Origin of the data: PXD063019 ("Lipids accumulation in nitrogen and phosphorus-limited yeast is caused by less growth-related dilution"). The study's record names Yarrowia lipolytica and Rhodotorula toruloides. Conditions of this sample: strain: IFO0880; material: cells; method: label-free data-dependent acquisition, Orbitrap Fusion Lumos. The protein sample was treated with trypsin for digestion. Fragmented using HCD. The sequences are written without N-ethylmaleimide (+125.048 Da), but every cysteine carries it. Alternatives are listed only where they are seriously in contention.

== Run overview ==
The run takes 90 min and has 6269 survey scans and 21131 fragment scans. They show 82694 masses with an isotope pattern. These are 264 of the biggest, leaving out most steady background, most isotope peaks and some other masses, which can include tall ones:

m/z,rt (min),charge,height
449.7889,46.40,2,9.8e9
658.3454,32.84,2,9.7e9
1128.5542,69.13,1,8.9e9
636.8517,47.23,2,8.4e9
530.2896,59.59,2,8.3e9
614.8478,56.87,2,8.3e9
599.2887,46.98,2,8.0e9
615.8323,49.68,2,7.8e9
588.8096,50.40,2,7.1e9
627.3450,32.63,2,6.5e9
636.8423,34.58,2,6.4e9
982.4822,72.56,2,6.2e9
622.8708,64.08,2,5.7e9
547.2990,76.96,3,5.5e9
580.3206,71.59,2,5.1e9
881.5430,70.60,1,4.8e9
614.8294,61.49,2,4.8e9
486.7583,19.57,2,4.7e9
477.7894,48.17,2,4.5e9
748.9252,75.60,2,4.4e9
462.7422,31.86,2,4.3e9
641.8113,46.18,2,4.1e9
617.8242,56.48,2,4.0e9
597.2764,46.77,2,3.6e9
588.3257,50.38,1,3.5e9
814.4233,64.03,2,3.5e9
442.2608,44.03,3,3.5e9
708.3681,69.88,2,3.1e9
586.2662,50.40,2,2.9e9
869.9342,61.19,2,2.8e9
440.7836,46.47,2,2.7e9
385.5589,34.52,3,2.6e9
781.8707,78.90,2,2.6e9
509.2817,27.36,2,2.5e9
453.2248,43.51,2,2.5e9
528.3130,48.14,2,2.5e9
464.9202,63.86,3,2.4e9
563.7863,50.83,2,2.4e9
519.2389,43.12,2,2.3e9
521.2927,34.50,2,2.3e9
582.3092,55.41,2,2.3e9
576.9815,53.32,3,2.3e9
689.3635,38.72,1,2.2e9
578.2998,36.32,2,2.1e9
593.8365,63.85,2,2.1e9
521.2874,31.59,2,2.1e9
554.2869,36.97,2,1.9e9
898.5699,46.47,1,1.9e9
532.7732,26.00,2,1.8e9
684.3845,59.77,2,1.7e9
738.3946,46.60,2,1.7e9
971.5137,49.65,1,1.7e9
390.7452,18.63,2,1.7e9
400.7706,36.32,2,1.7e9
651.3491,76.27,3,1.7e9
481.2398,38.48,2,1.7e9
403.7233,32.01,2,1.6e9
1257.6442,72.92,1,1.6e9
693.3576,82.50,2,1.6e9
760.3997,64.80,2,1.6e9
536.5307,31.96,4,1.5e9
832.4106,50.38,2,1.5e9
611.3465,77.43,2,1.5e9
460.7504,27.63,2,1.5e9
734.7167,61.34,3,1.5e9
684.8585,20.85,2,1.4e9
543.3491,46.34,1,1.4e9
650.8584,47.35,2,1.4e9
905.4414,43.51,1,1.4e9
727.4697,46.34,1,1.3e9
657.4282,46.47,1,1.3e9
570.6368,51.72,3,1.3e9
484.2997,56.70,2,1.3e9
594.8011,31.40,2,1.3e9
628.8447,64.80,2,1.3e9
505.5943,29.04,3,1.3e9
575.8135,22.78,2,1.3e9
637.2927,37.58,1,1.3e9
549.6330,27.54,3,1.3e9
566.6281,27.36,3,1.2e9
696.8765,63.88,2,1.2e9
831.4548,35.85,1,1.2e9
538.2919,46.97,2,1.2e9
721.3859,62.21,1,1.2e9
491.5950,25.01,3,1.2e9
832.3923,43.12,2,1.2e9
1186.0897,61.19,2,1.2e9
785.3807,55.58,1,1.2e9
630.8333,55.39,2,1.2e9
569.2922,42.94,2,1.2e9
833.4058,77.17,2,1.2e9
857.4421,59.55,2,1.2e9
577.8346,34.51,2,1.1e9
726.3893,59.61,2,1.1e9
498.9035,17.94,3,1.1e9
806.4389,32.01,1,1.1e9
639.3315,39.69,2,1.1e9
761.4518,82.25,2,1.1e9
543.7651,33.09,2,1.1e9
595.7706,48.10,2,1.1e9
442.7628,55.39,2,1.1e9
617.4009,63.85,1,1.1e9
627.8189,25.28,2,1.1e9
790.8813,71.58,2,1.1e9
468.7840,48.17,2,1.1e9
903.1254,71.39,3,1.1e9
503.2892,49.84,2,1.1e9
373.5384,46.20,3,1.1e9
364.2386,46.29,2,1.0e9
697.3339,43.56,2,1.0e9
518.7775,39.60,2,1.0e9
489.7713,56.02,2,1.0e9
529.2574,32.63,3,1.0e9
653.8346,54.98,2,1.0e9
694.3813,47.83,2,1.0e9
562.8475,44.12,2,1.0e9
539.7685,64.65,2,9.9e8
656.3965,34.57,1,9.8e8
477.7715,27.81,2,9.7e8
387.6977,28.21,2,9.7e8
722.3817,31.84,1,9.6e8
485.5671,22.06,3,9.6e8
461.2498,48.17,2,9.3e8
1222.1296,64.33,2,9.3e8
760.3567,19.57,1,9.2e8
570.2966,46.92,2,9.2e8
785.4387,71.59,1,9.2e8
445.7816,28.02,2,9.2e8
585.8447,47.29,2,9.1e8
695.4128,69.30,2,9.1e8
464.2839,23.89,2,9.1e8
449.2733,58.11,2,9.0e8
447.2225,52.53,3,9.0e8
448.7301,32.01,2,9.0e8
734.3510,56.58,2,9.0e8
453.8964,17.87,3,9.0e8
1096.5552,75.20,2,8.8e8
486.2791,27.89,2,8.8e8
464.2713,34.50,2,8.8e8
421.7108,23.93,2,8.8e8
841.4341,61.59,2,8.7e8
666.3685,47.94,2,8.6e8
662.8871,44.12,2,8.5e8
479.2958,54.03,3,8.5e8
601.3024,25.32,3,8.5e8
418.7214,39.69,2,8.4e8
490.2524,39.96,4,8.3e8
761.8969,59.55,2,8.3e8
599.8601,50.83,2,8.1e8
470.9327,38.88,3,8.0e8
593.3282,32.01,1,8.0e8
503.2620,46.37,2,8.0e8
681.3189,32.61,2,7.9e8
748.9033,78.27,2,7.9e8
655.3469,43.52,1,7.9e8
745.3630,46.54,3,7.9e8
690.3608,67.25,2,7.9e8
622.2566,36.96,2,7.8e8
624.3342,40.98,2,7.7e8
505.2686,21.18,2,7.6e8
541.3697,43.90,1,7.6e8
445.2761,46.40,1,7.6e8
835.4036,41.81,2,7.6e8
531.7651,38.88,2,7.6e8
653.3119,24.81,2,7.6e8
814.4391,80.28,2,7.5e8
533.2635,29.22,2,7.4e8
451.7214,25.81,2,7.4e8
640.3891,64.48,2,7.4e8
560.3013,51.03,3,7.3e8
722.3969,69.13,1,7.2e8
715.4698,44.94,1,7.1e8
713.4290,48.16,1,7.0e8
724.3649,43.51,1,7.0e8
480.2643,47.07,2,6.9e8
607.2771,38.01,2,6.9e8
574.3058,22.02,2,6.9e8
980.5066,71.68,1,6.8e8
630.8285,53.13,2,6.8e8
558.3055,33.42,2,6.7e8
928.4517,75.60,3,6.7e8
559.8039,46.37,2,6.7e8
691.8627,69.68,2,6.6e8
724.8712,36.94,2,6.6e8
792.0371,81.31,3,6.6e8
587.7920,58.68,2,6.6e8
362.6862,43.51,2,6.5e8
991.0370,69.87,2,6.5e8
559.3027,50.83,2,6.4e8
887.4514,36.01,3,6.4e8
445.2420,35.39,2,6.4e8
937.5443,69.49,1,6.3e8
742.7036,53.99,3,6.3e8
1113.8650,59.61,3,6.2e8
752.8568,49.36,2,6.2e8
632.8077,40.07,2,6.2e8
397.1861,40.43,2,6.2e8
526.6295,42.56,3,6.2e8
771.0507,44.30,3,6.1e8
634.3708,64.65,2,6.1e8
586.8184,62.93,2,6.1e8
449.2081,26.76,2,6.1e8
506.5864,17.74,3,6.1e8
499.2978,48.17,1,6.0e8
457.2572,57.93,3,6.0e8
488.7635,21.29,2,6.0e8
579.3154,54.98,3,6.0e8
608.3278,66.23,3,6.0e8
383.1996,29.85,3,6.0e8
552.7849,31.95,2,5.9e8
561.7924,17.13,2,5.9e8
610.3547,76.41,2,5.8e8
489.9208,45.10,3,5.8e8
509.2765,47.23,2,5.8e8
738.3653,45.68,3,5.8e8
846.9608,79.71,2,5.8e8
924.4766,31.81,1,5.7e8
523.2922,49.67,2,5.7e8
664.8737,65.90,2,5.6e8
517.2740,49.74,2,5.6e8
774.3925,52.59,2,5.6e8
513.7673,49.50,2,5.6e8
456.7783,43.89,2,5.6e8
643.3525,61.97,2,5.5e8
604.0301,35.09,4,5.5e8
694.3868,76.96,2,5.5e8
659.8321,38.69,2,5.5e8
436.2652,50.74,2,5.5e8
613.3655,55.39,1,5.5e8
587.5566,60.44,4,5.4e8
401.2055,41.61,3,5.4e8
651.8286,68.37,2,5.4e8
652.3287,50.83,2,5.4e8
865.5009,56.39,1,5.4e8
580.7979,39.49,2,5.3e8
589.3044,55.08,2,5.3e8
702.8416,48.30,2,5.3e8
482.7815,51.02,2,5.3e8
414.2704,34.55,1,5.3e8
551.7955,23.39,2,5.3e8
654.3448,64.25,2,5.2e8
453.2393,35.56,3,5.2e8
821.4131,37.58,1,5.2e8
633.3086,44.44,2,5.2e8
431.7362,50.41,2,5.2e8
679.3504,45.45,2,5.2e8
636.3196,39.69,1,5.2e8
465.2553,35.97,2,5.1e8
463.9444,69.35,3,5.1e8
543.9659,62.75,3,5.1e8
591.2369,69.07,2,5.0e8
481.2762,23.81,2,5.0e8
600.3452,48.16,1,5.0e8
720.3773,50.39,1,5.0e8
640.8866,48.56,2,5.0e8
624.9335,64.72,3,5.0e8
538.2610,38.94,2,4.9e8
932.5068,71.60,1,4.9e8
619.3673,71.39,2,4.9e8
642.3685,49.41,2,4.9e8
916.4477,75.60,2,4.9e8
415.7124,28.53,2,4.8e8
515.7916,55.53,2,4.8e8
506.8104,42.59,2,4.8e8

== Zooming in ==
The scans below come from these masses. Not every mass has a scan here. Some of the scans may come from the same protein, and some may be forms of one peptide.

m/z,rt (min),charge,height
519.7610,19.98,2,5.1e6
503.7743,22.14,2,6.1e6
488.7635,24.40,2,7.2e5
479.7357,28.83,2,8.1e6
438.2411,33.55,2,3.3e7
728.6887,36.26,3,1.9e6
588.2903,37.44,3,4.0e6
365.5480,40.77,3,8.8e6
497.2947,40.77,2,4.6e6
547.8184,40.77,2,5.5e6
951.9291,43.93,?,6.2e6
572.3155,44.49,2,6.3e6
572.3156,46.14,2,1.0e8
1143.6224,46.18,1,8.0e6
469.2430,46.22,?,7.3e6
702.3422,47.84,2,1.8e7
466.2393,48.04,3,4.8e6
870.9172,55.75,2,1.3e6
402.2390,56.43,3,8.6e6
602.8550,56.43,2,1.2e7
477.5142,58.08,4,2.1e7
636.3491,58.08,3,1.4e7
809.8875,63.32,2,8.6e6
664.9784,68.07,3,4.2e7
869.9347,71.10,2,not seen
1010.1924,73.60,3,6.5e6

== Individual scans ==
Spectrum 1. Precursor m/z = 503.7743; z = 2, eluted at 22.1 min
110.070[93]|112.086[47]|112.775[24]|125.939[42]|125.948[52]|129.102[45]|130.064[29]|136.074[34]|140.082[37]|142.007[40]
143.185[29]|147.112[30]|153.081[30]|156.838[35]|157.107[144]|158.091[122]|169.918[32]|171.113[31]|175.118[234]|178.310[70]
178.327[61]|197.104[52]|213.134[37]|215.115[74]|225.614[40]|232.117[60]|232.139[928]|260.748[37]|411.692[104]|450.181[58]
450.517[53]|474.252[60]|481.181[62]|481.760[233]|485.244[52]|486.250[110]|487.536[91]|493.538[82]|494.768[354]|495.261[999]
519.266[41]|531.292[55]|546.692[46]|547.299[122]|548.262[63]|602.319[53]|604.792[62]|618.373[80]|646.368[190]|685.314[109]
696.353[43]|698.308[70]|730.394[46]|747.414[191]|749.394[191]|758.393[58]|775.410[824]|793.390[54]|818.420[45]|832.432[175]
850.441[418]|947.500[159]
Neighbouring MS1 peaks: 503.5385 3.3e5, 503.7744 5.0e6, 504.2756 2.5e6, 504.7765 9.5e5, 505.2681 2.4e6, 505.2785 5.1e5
Suggested sequence: RTFAAVEGR
Certainty: 0.99
Ion assignments: p-NH3^2 (495.261); y2 (232.139); b7 (775.410); y8 (850.441); p-H2O^2 (494.768); y1 (175.118); y7 (749.394); a7 (747.414); b6 (646.368); b8 (832.432); y1-H2O (157.107); b5 (547.299); y1-NH3 (158.091); a6 (618.373); y2-NH3 (215.115); y5 (531.292); y6 (602.319); imm R-NH3 (112.086); AV internal (171.113)

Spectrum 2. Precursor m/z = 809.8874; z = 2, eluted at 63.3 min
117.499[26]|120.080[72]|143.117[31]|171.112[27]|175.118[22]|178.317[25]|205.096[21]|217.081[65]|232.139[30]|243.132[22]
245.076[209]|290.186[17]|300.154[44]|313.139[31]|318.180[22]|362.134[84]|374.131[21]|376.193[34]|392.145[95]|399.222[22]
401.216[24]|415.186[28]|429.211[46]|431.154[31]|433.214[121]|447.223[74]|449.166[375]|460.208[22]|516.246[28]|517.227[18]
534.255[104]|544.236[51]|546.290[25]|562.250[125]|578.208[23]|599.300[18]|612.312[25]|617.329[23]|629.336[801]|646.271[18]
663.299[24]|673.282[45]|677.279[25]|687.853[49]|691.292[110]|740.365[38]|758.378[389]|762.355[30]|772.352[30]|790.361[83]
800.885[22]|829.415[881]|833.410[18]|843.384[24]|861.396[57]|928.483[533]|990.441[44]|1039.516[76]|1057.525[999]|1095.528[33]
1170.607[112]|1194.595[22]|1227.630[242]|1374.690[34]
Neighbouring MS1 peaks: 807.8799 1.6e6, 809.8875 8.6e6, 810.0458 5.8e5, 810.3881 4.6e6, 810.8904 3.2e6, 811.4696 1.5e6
Suggested sequence: DEFGIEVAEPVGGSGR
Certainty: 0.99
Ion assignments: y11 (1057.525); y9 (829.415); y7 (629.336); y10 (928.483); y8 (758.378); b4 (449.166); y13 (1227.630); b2 (245.076); b5 (562.250); y5 (433.214); y12 (1170.607); b6 (691.292); a5 (534.255); b3 (392.145); b7 (790.361); y11-H2O (1039.516); EFGI internal (447.223); imm F (120.080); a2 (217.081); b8 (861.396); b5-H2O (544.236); y14^2 (687.853); b6-H2O (673.282); b9 (990.441); GIE internal (300.154); y8-H2O (740.365); y14 (1374.690); y4 (376.193); GI-CO internal (143.117); b4-H2O (431.154); y2 (232.139); b7-H2O (772.352); GI internal (171.112); y7-NH3 (612.312); b8-H2O (843.384); a6 (663.299); y1 (175.118); IE internal (243.132); GIEV internal (399.222); FGI internal (318.180); p-H2O^2 (800.885); FG internal (205.096); b3-H2O (374.131)

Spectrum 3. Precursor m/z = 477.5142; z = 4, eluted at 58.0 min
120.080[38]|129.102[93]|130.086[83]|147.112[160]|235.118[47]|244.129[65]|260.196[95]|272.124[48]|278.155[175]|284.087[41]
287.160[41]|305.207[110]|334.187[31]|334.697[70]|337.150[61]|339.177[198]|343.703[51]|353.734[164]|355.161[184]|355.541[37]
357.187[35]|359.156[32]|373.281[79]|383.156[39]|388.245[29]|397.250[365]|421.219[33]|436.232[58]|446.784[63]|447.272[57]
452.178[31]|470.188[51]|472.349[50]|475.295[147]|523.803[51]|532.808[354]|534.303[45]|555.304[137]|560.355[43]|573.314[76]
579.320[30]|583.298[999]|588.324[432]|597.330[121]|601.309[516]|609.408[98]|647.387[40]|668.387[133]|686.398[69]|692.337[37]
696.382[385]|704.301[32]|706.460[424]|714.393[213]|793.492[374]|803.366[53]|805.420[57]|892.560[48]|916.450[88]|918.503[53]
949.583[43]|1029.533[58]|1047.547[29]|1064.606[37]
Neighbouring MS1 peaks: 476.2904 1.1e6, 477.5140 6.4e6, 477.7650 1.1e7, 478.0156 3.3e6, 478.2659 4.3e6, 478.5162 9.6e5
Suggested sequence: EARPFIEDGVSPHVIIK
Certainty: 0.99
Ion assignments: b5-H2O (583.298); b5 (601.309); y11-H2O^2 (588.324); y6 (706.460); b6-H2O (696.382); y7 (793.492); y7^2 (397.250); y10^2 (532.808); b6 (714.393); b3-H2O (339.177); y6^2 (353.734); y1 (147.112); y9^2 (475.295); y11^2 (597.330); y5^2 (305.207); y5 (609.408); y2 (260.196); y1-H2O (129.102); y1-NH3 (130.086); y3 (373.281); a5 (573.314); a6 (686.398); GVS internal (244.129); y8^2 (446.784); b4-H2O (436.232); PHVI internal (447.272); y10-H2O^2 (523.803); y4 (472.349); y8 (892.560); DGV internal (272.124); PH internal (235.118); PHVII internal (560.355); y9 (949.583); imm F (120.080); y10^3 (355.541); y10 (1064.606); b3 (357.187); VSPH internal (421.219); DGVS internal (359.156); PHV internal (334.187); y7-H2O^2 (388.245)

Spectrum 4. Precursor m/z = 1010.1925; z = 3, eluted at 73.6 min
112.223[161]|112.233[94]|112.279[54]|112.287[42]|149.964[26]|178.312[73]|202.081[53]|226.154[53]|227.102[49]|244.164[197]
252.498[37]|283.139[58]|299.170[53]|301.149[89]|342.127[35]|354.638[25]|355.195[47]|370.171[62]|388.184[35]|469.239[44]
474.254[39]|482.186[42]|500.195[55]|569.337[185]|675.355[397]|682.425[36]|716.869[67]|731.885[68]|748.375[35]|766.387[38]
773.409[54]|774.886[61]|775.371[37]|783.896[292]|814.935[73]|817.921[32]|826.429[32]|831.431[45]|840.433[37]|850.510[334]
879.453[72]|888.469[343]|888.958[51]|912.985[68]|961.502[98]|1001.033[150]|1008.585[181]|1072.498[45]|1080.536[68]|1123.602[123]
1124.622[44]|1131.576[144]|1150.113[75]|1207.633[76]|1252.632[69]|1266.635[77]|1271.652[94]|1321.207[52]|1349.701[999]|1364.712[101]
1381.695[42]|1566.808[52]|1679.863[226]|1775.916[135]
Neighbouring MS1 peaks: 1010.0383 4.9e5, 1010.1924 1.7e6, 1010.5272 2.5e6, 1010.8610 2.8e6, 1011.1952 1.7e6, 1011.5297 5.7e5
Suggested sequence: NSVSVQDGERPVINALPEDGTPALPSPLR
Certainty: 0.99
Ion assignments: y13 (1349.701); y13^2 (675.355); y8 (850.510); b15^2 (783.896); b16 (1679.863); y5 (569.337); y10 (1008.585); y11 (1123.602); y26^2 (1364.712); y24^2 (1271.652); b3 (301.149); y23^2 (1207.633); y22^2 (1150.113); y12 (1252.632); y14^2 (731.885); b4-H2O (370.171); b15-H2O^2 (774.886); b3-H2O (283.139); PEDGT internal (500.195); b2 (202.081); INA internal (299.170); y25^2 (1321.207); b17^2 (888.958); PE internal (227.102); b10 (1072.498); b16-H2O^2 (831.431); b5-H2O (469.239); b13 (1381.695); b16^2 (840.433); b15-NH3^2 (775.371); y6 (682.425); b14^2 (748.375); PED internal (342.127); b4 (388.184)

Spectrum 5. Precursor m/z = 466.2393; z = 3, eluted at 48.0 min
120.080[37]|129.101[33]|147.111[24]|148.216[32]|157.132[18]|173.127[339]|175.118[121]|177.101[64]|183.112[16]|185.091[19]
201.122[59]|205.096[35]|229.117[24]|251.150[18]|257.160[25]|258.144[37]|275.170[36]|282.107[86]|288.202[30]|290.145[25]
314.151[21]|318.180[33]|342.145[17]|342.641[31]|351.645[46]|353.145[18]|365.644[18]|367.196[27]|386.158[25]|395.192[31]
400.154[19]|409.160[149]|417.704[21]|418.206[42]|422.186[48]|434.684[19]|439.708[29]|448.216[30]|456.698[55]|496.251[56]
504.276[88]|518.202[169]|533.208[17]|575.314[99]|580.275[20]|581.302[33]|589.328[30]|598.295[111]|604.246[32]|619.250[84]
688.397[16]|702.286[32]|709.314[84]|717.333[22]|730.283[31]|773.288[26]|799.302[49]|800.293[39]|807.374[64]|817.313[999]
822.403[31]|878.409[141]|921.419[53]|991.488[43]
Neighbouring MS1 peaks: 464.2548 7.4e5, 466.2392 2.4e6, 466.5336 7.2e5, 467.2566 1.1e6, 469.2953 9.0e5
Suggested sequence: LHEAEELASELR
Certainty: 0.90
Ion assignments: y1 (175.118); y5 (575.314); y4 (504.276); b6 (709.314); b7 (822.403); y2 (288.202); b5 (580.275); b2 (251.150); y6 (688.397)

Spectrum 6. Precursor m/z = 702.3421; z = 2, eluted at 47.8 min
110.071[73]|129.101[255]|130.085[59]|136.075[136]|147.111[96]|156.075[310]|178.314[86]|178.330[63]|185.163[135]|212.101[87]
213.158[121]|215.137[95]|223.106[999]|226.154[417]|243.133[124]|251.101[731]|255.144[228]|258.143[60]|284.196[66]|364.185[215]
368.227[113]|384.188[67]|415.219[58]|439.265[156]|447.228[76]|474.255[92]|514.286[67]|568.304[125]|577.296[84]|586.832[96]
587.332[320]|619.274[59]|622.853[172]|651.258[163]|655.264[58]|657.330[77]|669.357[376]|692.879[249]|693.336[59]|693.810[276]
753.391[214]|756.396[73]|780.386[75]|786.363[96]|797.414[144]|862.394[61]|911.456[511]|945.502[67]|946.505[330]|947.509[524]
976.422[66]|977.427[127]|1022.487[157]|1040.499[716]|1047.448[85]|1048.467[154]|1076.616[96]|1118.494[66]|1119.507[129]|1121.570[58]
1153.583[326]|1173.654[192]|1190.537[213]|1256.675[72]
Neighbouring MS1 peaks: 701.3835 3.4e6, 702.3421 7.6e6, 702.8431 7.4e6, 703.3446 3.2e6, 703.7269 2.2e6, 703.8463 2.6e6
Suggested sequence: SYIENQTEAIVH
Certainty: 0.99
Ion assignments: a2 (223.106); b2 (251.101); y9 (1040.499); y8 (911.456); y6 (669.357); y10 (1153.583); y1 (156.075); y2 (255.144); b3 (364.185); y9-H2O (1022.487); y4 (439.265); y7 (797.414); imm Y (136.075); IV-CO internal (185.163); y5 (568.304); IE internal (243.133); IV internal (213.158); y3 (368.227); IE-CO internal (215.137); y10^2 (577.296); y8-H2O^2 (447.228); y7-NH3 (780.386); imm H (110.071); AIV internal (284.196); p-H2O^2 (693.336); TEAI internal (415.219)

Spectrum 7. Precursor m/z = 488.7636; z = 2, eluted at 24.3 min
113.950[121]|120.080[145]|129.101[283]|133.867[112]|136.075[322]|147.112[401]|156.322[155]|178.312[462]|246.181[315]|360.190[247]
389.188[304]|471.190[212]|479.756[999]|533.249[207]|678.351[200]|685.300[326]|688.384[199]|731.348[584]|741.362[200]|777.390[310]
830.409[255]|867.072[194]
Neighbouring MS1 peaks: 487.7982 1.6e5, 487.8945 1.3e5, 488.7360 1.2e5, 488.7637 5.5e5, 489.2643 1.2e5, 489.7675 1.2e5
Suggested sequence: no confident match

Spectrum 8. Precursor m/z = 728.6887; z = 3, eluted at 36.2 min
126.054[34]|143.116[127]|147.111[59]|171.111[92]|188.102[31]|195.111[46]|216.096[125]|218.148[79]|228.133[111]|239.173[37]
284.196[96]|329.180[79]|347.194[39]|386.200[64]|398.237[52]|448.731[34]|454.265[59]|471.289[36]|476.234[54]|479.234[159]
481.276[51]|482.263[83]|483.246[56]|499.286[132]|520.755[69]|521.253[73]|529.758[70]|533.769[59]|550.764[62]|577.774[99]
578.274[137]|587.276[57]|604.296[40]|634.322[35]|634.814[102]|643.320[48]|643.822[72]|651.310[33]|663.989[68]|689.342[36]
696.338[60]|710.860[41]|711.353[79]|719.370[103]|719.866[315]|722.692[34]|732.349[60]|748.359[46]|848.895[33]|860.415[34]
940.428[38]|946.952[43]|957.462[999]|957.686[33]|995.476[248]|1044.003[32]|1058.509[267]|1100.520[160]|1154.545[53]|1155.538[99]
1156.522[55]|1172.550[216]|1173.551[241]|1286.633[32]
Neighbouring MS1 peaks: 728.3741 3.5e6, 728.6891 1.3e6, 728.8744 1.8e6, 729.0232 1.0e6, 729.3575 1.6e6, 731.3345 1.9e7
Suggested sequence: PPPPVPSHSSTPDAQLADDQK
Certainty: 0.90
Ion assignments: y19^2 (995.476); y10 (1100.520); y19^3 (663.989); y10^2 (550.764); y20^3 (696.338); b11-H2O^2 (533.769); y1 (147.111); b10-H2O^2 (483.246); b2 (195.111); b15^2 (748.359); y18^2 (946.952); y6 (689.342); p-H2O^3 (722.692); b9^2 (448.731); y16^2 (848.895); y20^2 (1044.003)

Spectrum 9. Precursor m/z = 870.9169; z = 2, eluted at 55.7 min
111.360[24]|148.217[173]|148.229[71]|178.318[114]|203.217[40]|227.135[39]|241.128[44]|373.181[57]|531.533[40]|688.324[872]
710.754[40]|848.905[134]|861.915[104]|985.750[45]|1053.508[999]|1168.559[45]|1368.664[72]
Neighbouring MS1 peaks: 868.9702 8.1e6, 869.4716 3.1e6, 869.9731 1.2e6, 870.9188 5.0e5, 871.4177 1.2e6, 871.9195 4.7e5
Suggested sequence: TRDSLDPSAAFGGGSFR
Certainty: 0.60
Close rivals: anything else, 0.40
Ion assignments: y11 (1053.508); b6 (688.324); p-H2O^2 (861.915); y14 (1368.664); b3 (373.181); b2-NH3 (241.128)

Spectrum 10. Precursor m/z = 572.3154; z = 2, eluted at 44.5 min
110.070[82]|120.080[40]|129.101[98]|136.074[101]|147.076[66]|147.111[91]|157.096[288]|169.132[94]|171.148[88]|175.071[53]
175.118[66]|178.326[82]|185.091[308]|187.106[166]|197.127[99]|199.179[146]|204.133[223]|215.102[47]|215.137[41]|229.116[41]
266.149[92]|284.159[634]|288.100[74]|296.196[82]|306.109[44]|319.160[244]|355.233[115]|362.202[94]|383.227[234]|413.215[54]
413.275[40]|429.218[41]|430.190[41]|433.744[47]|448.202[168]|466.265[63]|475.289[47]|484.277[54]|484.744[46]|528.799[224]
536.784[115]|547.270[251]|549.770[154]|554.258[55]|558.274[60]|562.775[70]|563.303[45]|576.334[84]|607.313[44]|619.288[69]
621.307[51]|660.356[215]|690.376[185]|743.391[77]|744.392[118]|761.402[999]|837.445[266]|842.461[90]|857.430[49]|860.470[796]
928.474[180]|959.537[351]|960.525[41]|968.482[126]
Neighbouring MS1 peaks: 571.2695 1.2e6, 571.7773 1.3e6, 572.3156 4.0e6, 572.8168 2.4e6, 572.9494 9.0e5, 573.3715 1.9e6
Suggested sequence: SPVVTIVEDGK
Certainty: 0.99
Ion assignments: y7 (761.402); y8 (860.470); b3 (284.159); y9 (959.537); b2 (185.091); a2 (157.096); y5 (547.270); y3 (319.160); b4 (383.227); y10^2 (528.799); y2 (204.133); y6 (660.356); y4 (448.202); y2-NH3 (187.106); a4 (355.233); PV internal (197.127); y1-H2O (129.101); PV-CO internal (169.132); b3-H2O (266.149); y1 (147.111); y8-H2O (842.461); PVV internal (296.196); y7-H2O (743.391); b5-H2O (466.265); b5 (484.277); p-H2O^2 (563.303); TI internal (215.137); VE internal (229.116); y4-H2O (430.190); VVTI internal (413.275)

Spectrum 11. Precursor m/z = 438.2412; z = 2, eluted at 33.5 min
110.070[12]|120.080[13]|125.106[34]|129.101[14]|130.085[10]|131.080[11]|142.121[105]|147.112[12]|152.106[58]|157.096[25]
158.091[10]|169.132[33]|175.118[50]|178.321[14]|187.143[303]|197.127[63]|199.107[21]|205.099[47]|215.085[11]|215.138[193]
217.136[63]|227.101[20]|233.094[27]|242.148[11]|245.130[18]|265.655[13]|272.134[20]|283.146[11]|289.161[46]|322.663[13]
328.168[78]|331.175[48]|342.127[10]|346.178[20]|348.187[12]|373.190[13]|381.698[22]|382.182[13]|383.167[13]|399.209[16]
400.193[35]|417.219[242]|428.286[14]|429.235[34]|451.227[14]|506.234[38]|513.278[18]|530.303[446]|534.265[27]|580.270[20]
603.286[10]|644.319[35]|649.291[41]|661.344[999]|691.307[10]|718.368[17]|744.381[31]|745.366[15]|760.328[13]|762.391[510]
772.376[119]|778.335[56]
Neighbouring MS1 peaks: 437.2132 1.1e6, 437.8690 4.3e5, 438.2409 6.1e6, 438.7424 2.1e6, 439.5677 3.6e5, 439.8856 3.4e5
Suggested sequence: LTMLQNR
Certainty: 0.99
Ion assignments: y5 (661.344); y6 (762.391); y4 (530.303); a2 (187.143); y3 (417.219); b2 (215.138); b3-H2O (328.168); b2-H2O (197.127); ML-CO internal (217.136); y1 (175.118); y5^2 (331.175); TM-CO internal (205.099); y2 (289.161); y3-NH3 (400.193); y5-NH3 (644.319); p-H2O^2 (429.235); y6-H2O (744.381); TM internal (233.094); y6^2 (381.698); y2-NH3 (272.134); b3 (346.178); ML internal (245.130); y4-NH3 (513.278); y3-H2O (399.209); y6-NH3 (745.366); y4^2 (265.655); y5-NH3^2 (322.663); y6-NH3^2 (373.190); TM-H2O internal (215.085); LQ internal (242.148); y1-NH3 (158.091)

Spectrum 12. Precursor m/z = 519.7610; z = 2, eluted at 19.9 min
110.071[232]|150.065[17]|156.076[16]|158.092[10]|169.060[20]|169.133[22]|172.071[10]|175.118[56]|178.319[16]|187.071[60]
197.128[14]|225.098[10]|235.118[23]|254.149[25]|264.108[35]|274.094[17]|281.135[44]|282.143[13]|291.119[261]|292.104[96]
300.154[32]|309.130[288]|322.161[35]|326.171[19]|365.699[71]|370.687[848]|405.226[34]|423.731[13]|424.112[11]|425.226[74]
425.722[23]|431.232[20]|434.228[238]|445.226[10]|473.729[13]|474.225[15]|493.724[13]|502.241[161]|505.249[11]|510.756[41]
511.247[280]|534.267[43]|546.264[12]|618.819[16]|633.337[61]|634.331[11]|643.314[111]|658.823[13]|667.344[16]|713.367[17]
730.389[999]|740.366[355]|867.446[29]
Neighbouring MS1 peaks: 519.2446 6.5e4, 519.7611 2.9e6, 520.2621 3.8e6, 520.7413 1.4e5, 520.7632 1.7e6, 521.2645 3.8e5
Suggested sequence: GNHPVEVMR
Certainty: 0.99
Ion assignments: y6 (730.389); b3 (309.130); p-NH3^2 (511.247); b3-H2O (291.119); y7^2 (434.228); imm H (110.071); b3-NH3 (292.104); y7-H2O^2 (425.226); y6^2 (365.699); y5 (633.337); y1 (175.118); a3 (281.135); y4 (534.267); p-H2O^2 (510.756); y3 (405.226); y7 (867.446); HP internal (235.118); PV-CO internal (169.133); PVE internal (326.171); y6-NH3 (713.367); PV internal (197.128); b5 (505.249); b2 (172.071); y1-NH3 (158.092)

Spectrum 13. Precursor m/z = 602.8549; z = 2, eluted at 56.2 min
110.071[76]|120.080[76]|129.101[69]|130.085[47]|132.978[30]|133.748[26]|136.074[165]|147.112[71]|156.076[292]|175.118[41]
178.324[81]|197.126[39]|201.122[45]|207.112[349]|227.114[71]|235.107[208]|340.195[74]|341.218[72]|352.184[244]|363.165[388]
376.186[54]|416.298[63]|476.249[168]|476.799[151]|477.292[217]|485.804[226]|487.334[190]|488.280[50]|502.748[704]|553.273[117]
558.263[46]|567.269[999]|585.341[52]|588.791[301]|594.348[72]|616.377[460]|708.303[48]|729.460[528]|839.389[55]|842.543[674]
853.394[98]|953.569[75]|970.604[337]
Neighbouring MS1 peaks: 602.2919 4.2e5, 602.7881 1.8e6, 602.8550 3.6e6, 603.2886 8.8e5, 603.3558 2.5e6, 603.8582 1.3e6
Suggested sequence: AYQLLEALRK
Certainty: 0.99
Ion assignments: y7 (842.543); y6 (729.460); y5 (616.377); b3 (363.165); a2 (207.112); y8 (970.604); y8^2 (485.804); y8-NH3^2 (477.292); b2 (235.107); y4 (487.334); b4 (476.249); imm Y (136.074); y8-H2O^2 (476.799); y8-NH3 (953.569); y1 (147.112); y1-H2O (129.101); y3 (416.298); y1-NH3 (130.085)

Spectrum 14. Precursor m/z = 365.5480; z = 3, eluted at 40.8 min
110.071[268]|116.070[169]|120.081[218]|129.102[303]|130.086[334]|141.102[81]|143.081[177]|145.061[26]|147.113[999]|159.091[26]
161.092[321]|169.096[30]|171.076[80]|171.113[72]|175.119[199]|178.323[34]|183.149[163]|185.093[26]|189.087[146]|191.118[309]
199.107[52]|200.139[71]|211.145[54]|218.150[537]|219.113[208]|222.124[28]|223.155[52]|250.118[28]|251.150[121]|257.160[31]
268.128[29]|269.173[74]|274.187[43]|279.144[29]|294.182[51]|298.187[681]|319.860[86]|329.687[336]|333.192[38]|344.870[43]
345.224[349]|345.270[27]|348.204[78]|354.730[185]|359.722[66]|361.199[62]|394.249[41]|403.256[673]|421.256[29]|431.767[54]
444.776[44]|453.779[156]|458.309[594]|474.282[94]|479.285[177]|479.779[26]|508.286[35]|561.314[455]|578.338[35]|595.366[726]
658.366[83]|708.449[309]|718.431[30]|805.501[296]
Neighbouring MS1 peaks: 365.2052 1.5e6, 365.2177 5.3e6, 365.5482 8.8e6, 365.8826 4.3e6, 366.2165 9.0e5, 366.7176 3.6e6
Suggested sequence: TSTPLHLAVR
Certainty: 0.99
Ion assignments: y5 (595.366); y5^2 (298.187); y7^2 (403.256); y4 (458.309); y3 (345.224); a2 (161.092); y6 (708.449); y7 (805.501); imm H (110.071); y1 (175.119); y6^2 (354.730); PL-CO internal (183.149); y8^2 (453.779); b2 (189.087); LH internal (251.150); b2-H2O (171.076); PLH internal (348.204); y7^3 (269.173); AV internal (171.113); PL internal (211.145); TP internal (199.107); LH-CO internal (223.155); y8-H2O^2 (444.776); y2 (274.187); y5-NH3 (578.338); y2-NH3 (257.160); HLAV internal (421.256)

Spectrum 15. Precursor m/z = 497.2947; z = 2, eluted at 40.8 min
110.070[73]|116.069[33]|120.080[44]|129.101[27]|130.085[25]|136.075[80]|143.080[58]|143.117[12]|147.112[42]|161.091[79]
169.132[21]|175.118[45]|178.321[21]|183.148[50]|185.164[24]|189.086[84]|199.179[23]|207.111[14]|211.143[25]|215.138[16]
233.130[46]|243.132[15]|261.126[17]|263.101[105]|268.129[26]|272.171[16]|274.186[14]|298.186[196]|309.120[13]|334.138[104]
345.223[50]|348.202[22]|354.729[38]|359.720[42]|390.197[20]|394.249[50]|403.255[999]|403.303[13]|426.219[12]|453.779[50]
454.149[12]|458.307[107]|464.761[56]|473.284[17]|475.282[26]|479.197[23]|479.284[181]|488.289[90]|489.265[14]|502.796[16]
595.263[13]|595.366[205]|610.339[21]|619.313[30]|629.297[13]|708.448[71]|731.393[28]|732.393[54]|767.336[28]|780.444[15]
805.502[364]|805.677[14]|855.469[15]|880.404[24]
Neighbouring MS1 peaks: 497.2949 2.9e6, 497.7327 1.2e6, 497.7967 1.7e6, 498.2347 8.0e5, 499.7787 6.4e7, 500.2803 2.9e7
Relative to scan 14, the neutral mass is about 101.05 Da lighter. The two peak together, so the shorter may have broken off the longer in the ion source. Shared peaks include that scan's y4, y5, y5^2, y6, y6^2, y7, y7^2 and y8^2.
Suggested sequence: STPLHLAVR
Certainty: 0.99
Ion assignments: y7^2 (403.255); y7 (805.502); y5 (595.366); y5^2 (298.186); y4 (458.307); p-H2O^2 (488.289); b2 (189.086); a2 (161.091); imm H (110.070); y6 (708.448); y3 (345.223); PL-CO internal (183.148); y8^2 (453.779); y1 (175.118); y6^2 (354.729); b3-H2O (268.129); PL internal (211.143); PLH internal (348.202); y2 (274.186)

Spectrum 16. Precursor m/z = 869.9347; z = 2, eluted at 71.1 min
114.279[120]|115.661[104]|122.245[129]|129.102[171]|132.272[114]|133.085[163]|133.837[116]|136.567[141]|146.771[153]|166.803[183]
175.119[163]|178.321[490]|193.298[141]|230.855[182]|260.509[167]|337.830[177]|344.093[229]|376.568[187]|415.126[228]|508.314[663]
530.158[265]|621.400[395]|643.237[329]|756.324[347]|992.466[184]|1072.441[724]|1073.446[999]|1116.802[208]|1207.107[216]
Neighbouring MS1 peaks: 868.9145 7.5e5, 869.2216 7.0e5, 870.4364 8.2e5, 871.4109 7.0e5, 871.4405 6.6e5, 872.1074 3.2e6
Suggested sequence: unidentified

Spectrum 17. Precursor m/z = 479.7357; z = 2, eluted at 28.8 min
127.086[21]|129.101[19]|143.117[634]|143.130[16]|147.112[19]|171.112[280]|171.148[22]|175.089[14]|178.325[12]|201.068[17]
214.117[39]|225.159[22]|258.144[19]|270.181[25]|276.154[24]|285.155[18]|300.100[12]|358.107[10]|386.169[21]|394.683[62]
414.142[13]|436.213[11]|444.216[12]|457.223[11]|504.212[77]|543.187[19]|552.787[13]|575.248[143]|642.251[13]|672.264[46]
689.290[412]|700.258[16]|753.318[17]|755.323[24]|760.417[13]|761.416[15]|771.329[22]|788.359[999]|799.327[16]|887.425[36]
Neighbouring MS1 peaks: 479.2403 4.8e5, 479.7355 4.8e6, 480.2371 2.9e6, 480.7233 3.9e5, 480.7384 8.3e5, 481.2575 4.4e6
Suggested sequence: AVVNACEK
Certainty: 0.99
Ion assignments: y6 (788.359); a2 (143.117); y5 (689.290); b2 (171.112); y4 (575.248); y3 (504.212); y6^2 (394.683); y5-NH3 (672.264); VN internal (214.117); y7 (887.425); b3 (270.181); y2 (276.154); y6-NH3 (771.329); y6-NH3^2 (386.169); y1-H2O (129.101); y1 (147.112); NACE internal (543.187); y2-H2O (258.144); VNA internal (285.155); NAC internal (414.142); y7^2 (444.216); AC internal (300.100); CE internal (358.107)

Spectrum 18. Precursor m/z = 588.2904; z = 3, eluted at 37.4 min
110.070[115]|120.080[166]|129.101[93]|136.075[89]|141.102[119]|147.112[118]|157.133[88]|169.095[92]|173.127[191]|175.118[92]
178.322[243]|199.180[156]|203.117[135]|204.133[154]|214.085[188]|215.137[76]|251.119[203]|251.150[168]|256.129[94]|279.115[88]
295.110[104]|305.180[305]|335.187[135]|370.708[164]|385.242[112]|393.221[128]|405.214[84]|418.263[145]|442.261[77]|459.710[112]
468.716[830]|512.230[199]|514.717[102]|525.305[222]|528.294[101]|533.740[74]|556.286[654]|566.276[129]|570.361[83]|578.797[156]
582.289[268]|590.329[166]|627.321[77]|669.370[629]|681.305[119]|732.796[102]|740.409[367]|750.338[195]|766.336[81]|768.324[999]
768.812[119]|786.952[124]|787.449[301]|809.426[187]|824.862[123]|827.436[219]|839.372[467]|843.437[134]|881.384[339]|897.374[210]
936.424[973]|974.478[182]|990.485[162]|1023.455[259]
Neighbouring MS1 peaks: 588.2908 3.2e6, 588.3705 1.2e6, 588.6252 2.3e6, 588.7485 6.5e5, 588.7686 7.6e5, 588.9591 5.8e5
Suggested sequence: HLAAYIASPASDSASSSK
Certainty: 0.99
Ion assignments: y8 (768.324); y10 (936.424); y10^2 (468.716); b5 (556.286); b6 (669.370); y9 (839.372); b7 (740.409); p-H2O^3 (582.289); y11 (1023.455); b8 (827.436); y11^2 (512.230); y8-H2O (750.338); b8-H2O (809.426); b2 (251.150); b7^2 (370.708); b6^2 (335.187); y6 (566.276); b4 (393.221); PA-CO internal (141.102); y7 (681.305); y1 (147.112); imm H (110.070); y10-H2O^2 (459.710); a5 (528.294); ASP internal (256.129); y1-H2O (129.101); PA internal (169.095); imm Y (136.075); b8-H2O^2 (405.214)

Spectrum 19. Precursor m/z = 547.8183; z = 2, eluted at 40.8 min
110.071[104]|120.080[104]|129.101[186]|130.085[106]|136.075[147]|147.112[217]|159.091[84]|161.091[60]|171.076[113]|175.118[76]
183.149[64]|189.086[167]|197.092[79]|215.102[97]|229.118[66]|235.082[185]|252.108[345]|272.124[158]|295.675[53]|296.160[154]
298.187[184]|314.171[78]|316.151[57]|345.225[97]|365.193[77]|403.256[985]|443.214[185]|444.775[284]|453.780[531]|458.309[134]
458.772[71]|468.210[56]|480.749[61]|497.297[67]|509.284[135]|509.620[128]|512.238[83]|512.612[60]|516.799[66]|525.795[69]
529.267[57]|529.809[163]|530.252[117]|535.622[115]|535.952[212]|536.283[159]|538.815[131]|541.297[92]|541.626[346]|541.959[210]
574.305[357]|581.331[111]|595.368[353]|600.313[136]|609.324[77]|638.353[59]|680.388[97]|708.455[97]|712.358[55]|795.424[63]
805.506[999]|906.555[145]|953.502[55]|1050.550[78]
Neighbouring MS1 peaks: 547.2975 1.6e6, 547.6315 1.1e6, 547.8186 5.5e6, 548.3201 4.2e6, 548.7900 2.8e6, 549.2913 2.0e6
Same neutral mass as scan 14, in a different charge state and at about the same time. Shared peaks include scan 14's y3, y4, y5, y5^2, y6, y7, y7^2 and y8^2.
Suggested sequence: TSTPLHLAVR
Certainty: 0.99
Ion assignments: y7 (805.506); y7^2 (403.256); y8^2 (453.780); y5 (595.368); y8-H2O^2 (444.775); y5^2 (298.187); b2 (189.086); b3-H2O (272.124); y8 (906.555); y4 (458.309); p-H2O^2 (538.815); b2-H2O (171.076); imm H (110.071); y6 (708.455); y3 (345.225); y1 (175.118); y9^2 (497.297); a2 (161.091)
Looks chimeric with: NHIKPPGTDVGTYLK (3+, m/z 547.30): y1 (147.112); b2 (252.108); b3 (365.193); y5 (581.331); y7 (795.424); y9 (953.502); y10 (1050.550)

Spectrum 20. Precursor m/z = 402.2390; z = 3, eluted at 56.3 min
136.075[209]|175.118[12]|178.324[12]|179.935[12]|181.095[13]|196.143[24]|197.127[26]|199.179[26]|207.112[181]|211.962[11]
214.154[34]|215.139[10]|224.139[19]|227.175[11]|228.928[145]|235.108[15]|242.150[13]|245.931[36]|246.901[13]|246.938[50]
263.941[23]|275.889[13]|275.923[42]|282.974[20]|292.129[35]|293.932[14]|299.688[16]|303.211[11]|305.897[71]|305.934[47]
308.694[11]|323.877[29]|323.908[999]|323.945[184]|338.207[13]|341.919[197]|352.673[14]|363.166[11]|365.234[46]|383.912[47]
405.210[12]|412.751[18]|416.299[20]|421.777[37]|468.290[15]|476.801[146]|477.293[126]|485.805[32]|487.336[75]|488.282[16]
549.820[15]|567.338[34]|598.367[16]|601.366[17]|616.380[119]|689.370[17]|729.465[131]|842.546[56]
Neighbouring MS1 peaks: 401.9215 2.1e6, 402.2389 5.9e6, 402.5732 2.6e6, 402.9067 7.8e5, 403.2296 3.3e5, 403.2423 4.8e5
The same neutral mass as scan 13, in a different charge state and at about the same time. Shared peaks include scan 13's b2, b3, y3, y4, y5, y6, y7 and y8^2.
Suggested sequence: AYQLLEALRK
Certainty: 0.99
Ion assignments: imm Y (136.075); a2 (207.112); y8-H2O^2 (476.801); y6 (729.465); y8-NH3^2 (477.293); y5 (616.380); y4 (487.336); y7 (842.546); y6^2 (365.234); y7^2 (421.777); y9^2 (567.338); y8^2 (485.805); y3 (416.299); y5-H2O (598.367); y5-H2O^2 (299.688); b2 (235.108); b3 (363.166); y2 (303.211); y5^2 (308.694)

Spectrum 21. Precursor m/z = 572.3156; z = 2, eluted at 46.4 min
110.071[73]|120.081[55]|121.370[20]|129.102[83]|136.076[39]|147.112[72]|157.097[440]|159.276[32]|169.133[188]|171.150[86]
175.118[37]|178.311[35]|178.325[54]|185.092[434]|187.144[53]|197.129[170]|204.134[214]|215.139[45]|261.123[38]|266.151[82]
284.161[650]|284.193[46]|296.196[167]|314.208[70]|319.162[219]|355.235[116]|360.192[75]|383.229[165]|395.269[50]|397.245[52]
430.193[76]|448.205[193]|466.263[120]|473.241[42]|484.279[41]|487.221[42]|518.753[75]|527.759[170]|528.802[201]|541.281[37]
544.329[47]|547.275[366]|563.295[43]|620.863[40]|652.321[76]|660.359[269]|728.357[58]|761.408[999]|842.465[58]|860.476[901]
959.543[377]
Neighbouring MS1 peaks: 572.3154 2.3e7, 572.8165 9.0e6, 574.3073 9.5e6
The same precursor as scan 10, but 2 min later. Recurring here: that scan's y3, y4, y5, y6, y7, y8, y9 and y10^2.
Suggested sequence: SPVVTIVEDGK
Certainty: 0.99
Ion assignments: y7 (761.408); y8 (860.476); b3 (284.161); a2 (157.097); b2 (185.092); y9 (959.543); y5 (547.275); y6 (660.359); y3 (319.162); y2 (204.134); y10^2 (528.802); y4 (448.205); PV-CO internal (169.133); PV internal (197.129); PVV internal (296.196); b4 (383.229); b5-H2O (466.263); a4 (355.235); y1-H2O (129.102); b3-H2O (266.151); y4-H2O (430.193); y1 (147.112); VTI internal (314.208); y8-H2O (842.465); TI-CO internal (187.144); PVVT internal (397.245); TI internal (215.139); b5 (484.279)

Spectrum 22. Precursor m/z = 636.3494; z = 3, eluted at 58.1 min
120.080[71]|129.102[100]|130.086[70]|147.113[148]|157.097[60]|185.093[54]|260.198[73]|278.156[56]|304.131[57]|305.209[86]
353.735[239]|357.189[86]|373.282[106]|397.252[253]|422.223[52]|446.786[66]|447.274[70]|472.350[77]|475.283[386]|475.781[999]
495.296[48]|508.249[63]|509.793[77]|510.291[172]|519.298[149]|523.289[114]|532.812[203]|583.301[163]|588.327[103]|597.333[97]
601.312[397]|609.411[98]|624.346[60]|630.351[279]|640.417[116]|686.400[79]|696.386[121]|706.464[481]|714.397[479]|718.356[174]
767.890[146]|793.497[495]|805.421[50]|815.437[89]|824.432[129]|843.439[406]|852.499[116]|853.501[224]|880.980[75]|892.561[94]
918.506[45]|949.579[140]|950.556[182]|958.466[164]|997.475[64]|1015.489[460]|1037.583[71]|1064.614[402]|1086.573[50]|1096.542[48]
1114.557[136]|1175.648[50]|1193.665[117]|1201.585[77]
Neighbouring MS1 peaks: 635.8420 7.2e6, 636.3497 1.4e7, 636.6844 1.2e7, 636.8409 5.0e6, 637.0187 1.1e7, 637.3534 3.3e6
Same neutral mass as scan 3, in a different charge state and at about the same time. Shared peaks include scan 3's y7, y7^2, y8, y8^2, y9, y10, y10^2 and y11^2.
Suggested sequence: EARPFIEDGVSPHVIIK
Certainty: 0.99
Ion assignments: y7 (793.497); y6 (706.464); b6 (714.397); b9 (1015.489); b7 (843.439); y10 (1064.614); b5 (601.312); p-H2O^3 (630.351); y7^2 (397.252); y6^2 (353.735); y10^2 (532.812); b13^2 (718.356); b8 (958.466); b5-H2O (583.301); y1 (147.113); b14^2 (767.890); y9 (949.579); b10 (1114.557); b15^2 (824.432); b6-H2O (696.386); y11 (1193.665); y3 (373.282); y11-H2O^2 (588.327); y1-H2O (129.102); y5 (609.411); y11^2 (597.333); y8 (892.561); y5^2 (305.209); b3 (357.189); a6 (686.400); y4 (472.350); b11 (1201.585); b16^2 (880.980); y2 (260.198); imm F (120.080); y1-NH3 (130.086); PHVI internal (447.274); y8^2 (446.786); b9-H2O (997.475); b9^2 (508.249); GV internal (157.097); SP internal (185.093); b7^2 (422.223); y11-H2O (1175.648); b10-H2O (1096.542)

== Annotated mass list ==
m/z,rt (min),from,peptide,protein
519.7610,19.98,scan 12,GNHPVEVMR,BY PROTMAP: gi|647398251|emb|CDR41975.1| RHTO0S06e08416g2_1 [Rhodosporidium toruloides] (A0A0K3CCC4)
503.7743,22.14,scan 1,RTFAAVEGR,Pre-rRNA-processing protein IPI3 (A0A2S9ZZI1)
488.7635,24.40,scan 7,unknown,-
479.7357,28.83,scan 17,AVVNACEK,Cell polarity protein (A0A0K3CK10)
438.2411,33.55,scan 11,LTMLQNR,Cell polarity protein (A0A0K3CK10)
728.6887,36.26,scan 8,PPPPVPSHSSTPDAQLADDQK,BY PROTMAP: gi|647398251|emb|CDR41975.1| RHTO0S06e08416g2_1 [Rhodosporidium toruloides] (A0A0K3CCC4)
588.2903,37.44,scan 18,HLAAYIASPASDSASSSK,BY PROTMAP: gi|647398251|emb|CDR41975.1| RHTO0S06e08416g2_1 [Rhodosporidium toruloides] (A0A0K3CCC4)
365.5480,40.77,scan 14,TSTPLHLAVR,BY PROTMAP: gi|647398251|emb|CDR41975.1| RHTO0S06e08416g2_1 [Rhodosporidium toruloides] (A0A0K3CCC4)
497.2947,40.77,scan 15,STPLHLAVR,BY PROTMAP: gi|647398251|emb|CDR41975.1| RHTO0S06e08416g2_1 [Rhodosporidium toruloides] (A0A0K3CCC4)
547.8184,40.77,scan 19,TSTPLHLAVR,BY PROTMAP: gi|647398251|emb|CDR41975.1| RHTO0S06e08416g2_1 [Rhodosporidium toruloides] (A0A0K3CCC4)
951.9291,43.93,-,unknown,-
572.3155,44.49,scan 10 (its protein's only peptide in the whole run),SPVVTIVEDGK,glutathione transferase (A0A0K3C7I6) (rests on one peptide)
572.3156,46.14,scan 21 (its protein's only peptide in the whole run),SPVVTIVEDGK,glutathione transferase (A0A0K3C7I6) (rests on one peptide)
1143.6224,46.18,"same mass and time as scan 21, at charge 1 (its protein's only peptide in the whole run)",SPVVTIVEDGK,glutathione transferase (A0A0K3C7I6) (rests on one peptide)
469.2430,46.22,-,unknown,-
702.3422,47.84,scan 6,SYIENQTEAIVH,Cell polarity protein (A0A0K3CK10)
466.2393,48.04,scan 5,LHEAEELASELR,Cell polarity protein (A0A0K3CK10)
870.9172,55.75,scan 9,TRDSLDPSAAFGGGSFR (uncertain),"Cell polarity protein (A0A0K3CK10), if the peptide is right"
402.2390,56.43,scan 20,AYQLLEALRK,BY PROTMAP: gi|647398251|emb|CDR41975.1| RHTO0S06e08416g2_1 [Rhodosporidium toruloides] (A0A0K3CCC4)
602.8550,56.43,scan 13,AYQLLEALRK,BY PROTMAP: gi|647398251|emb|CDR41975.1| RHTO0S06e08416g2_1 [Rhodosporidium toruloides] (A0A0K3CCC4)
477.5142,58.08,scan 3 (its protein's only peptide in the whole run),EARPFIEDGVSPHVIIK,T-complex protein 1 subunit eta (A0A061BGP6) (rests on one peptide)
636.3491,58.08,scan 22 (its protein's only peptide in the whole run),EARPFIEDGVSPHVIIK,T-complex protein 1 subunit eta (A0A061BGP6) (rests on one peptide)
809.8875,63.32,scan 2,DEFGIEVAEPVGGSGR,Pre-rRNA-processing protein IPI3 (A0A2S9ZZI1)
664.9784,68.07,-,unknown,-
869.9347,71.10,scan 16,unknown,-
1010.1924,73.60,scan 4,NSVSVQDGERPVINALPEDGTPALPSPLR,BY PROTMAP: gi|647398251|emb|CDR41975.1| RHTO0S06e08416g2_1 [Rhodosporidium toruloides] (A0A0K3CCC4)

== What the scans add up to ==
- Scans 1 and 2: 2 peptides of Pre-rRNA-processing protein IPI3 (AAT19DRAFT_10718, A0A2S9ZZI1). These scans cover residues 103-111 and 336-351 of its 567 residues.
- Scans 4, 8, 12, 13, 14, 15, 18, 19 and 20: 7 peptides of BY PROTMAP: gi|647398251|emb|CDR41975.1| RHTO0S06e08416g2_1 [Rhodosporidium toruloides] (FGENESH: predicted gene_3.517, A0A0K3CCC4). These scans cover residues 31-51, 60-69, 100-109, 198-215, 445-453 and 659-687 of its 1237 residues.
- Scans 5, 6, 11 and 17: 4 peptides of Cell polarity protein (FGENESH: predicted gene_9.219, A0A0K3CK10). These scans cover residues 418-424, 494-505, 619-626 and 990-1001 of its 1111 residues. Scan 9 may belong here too.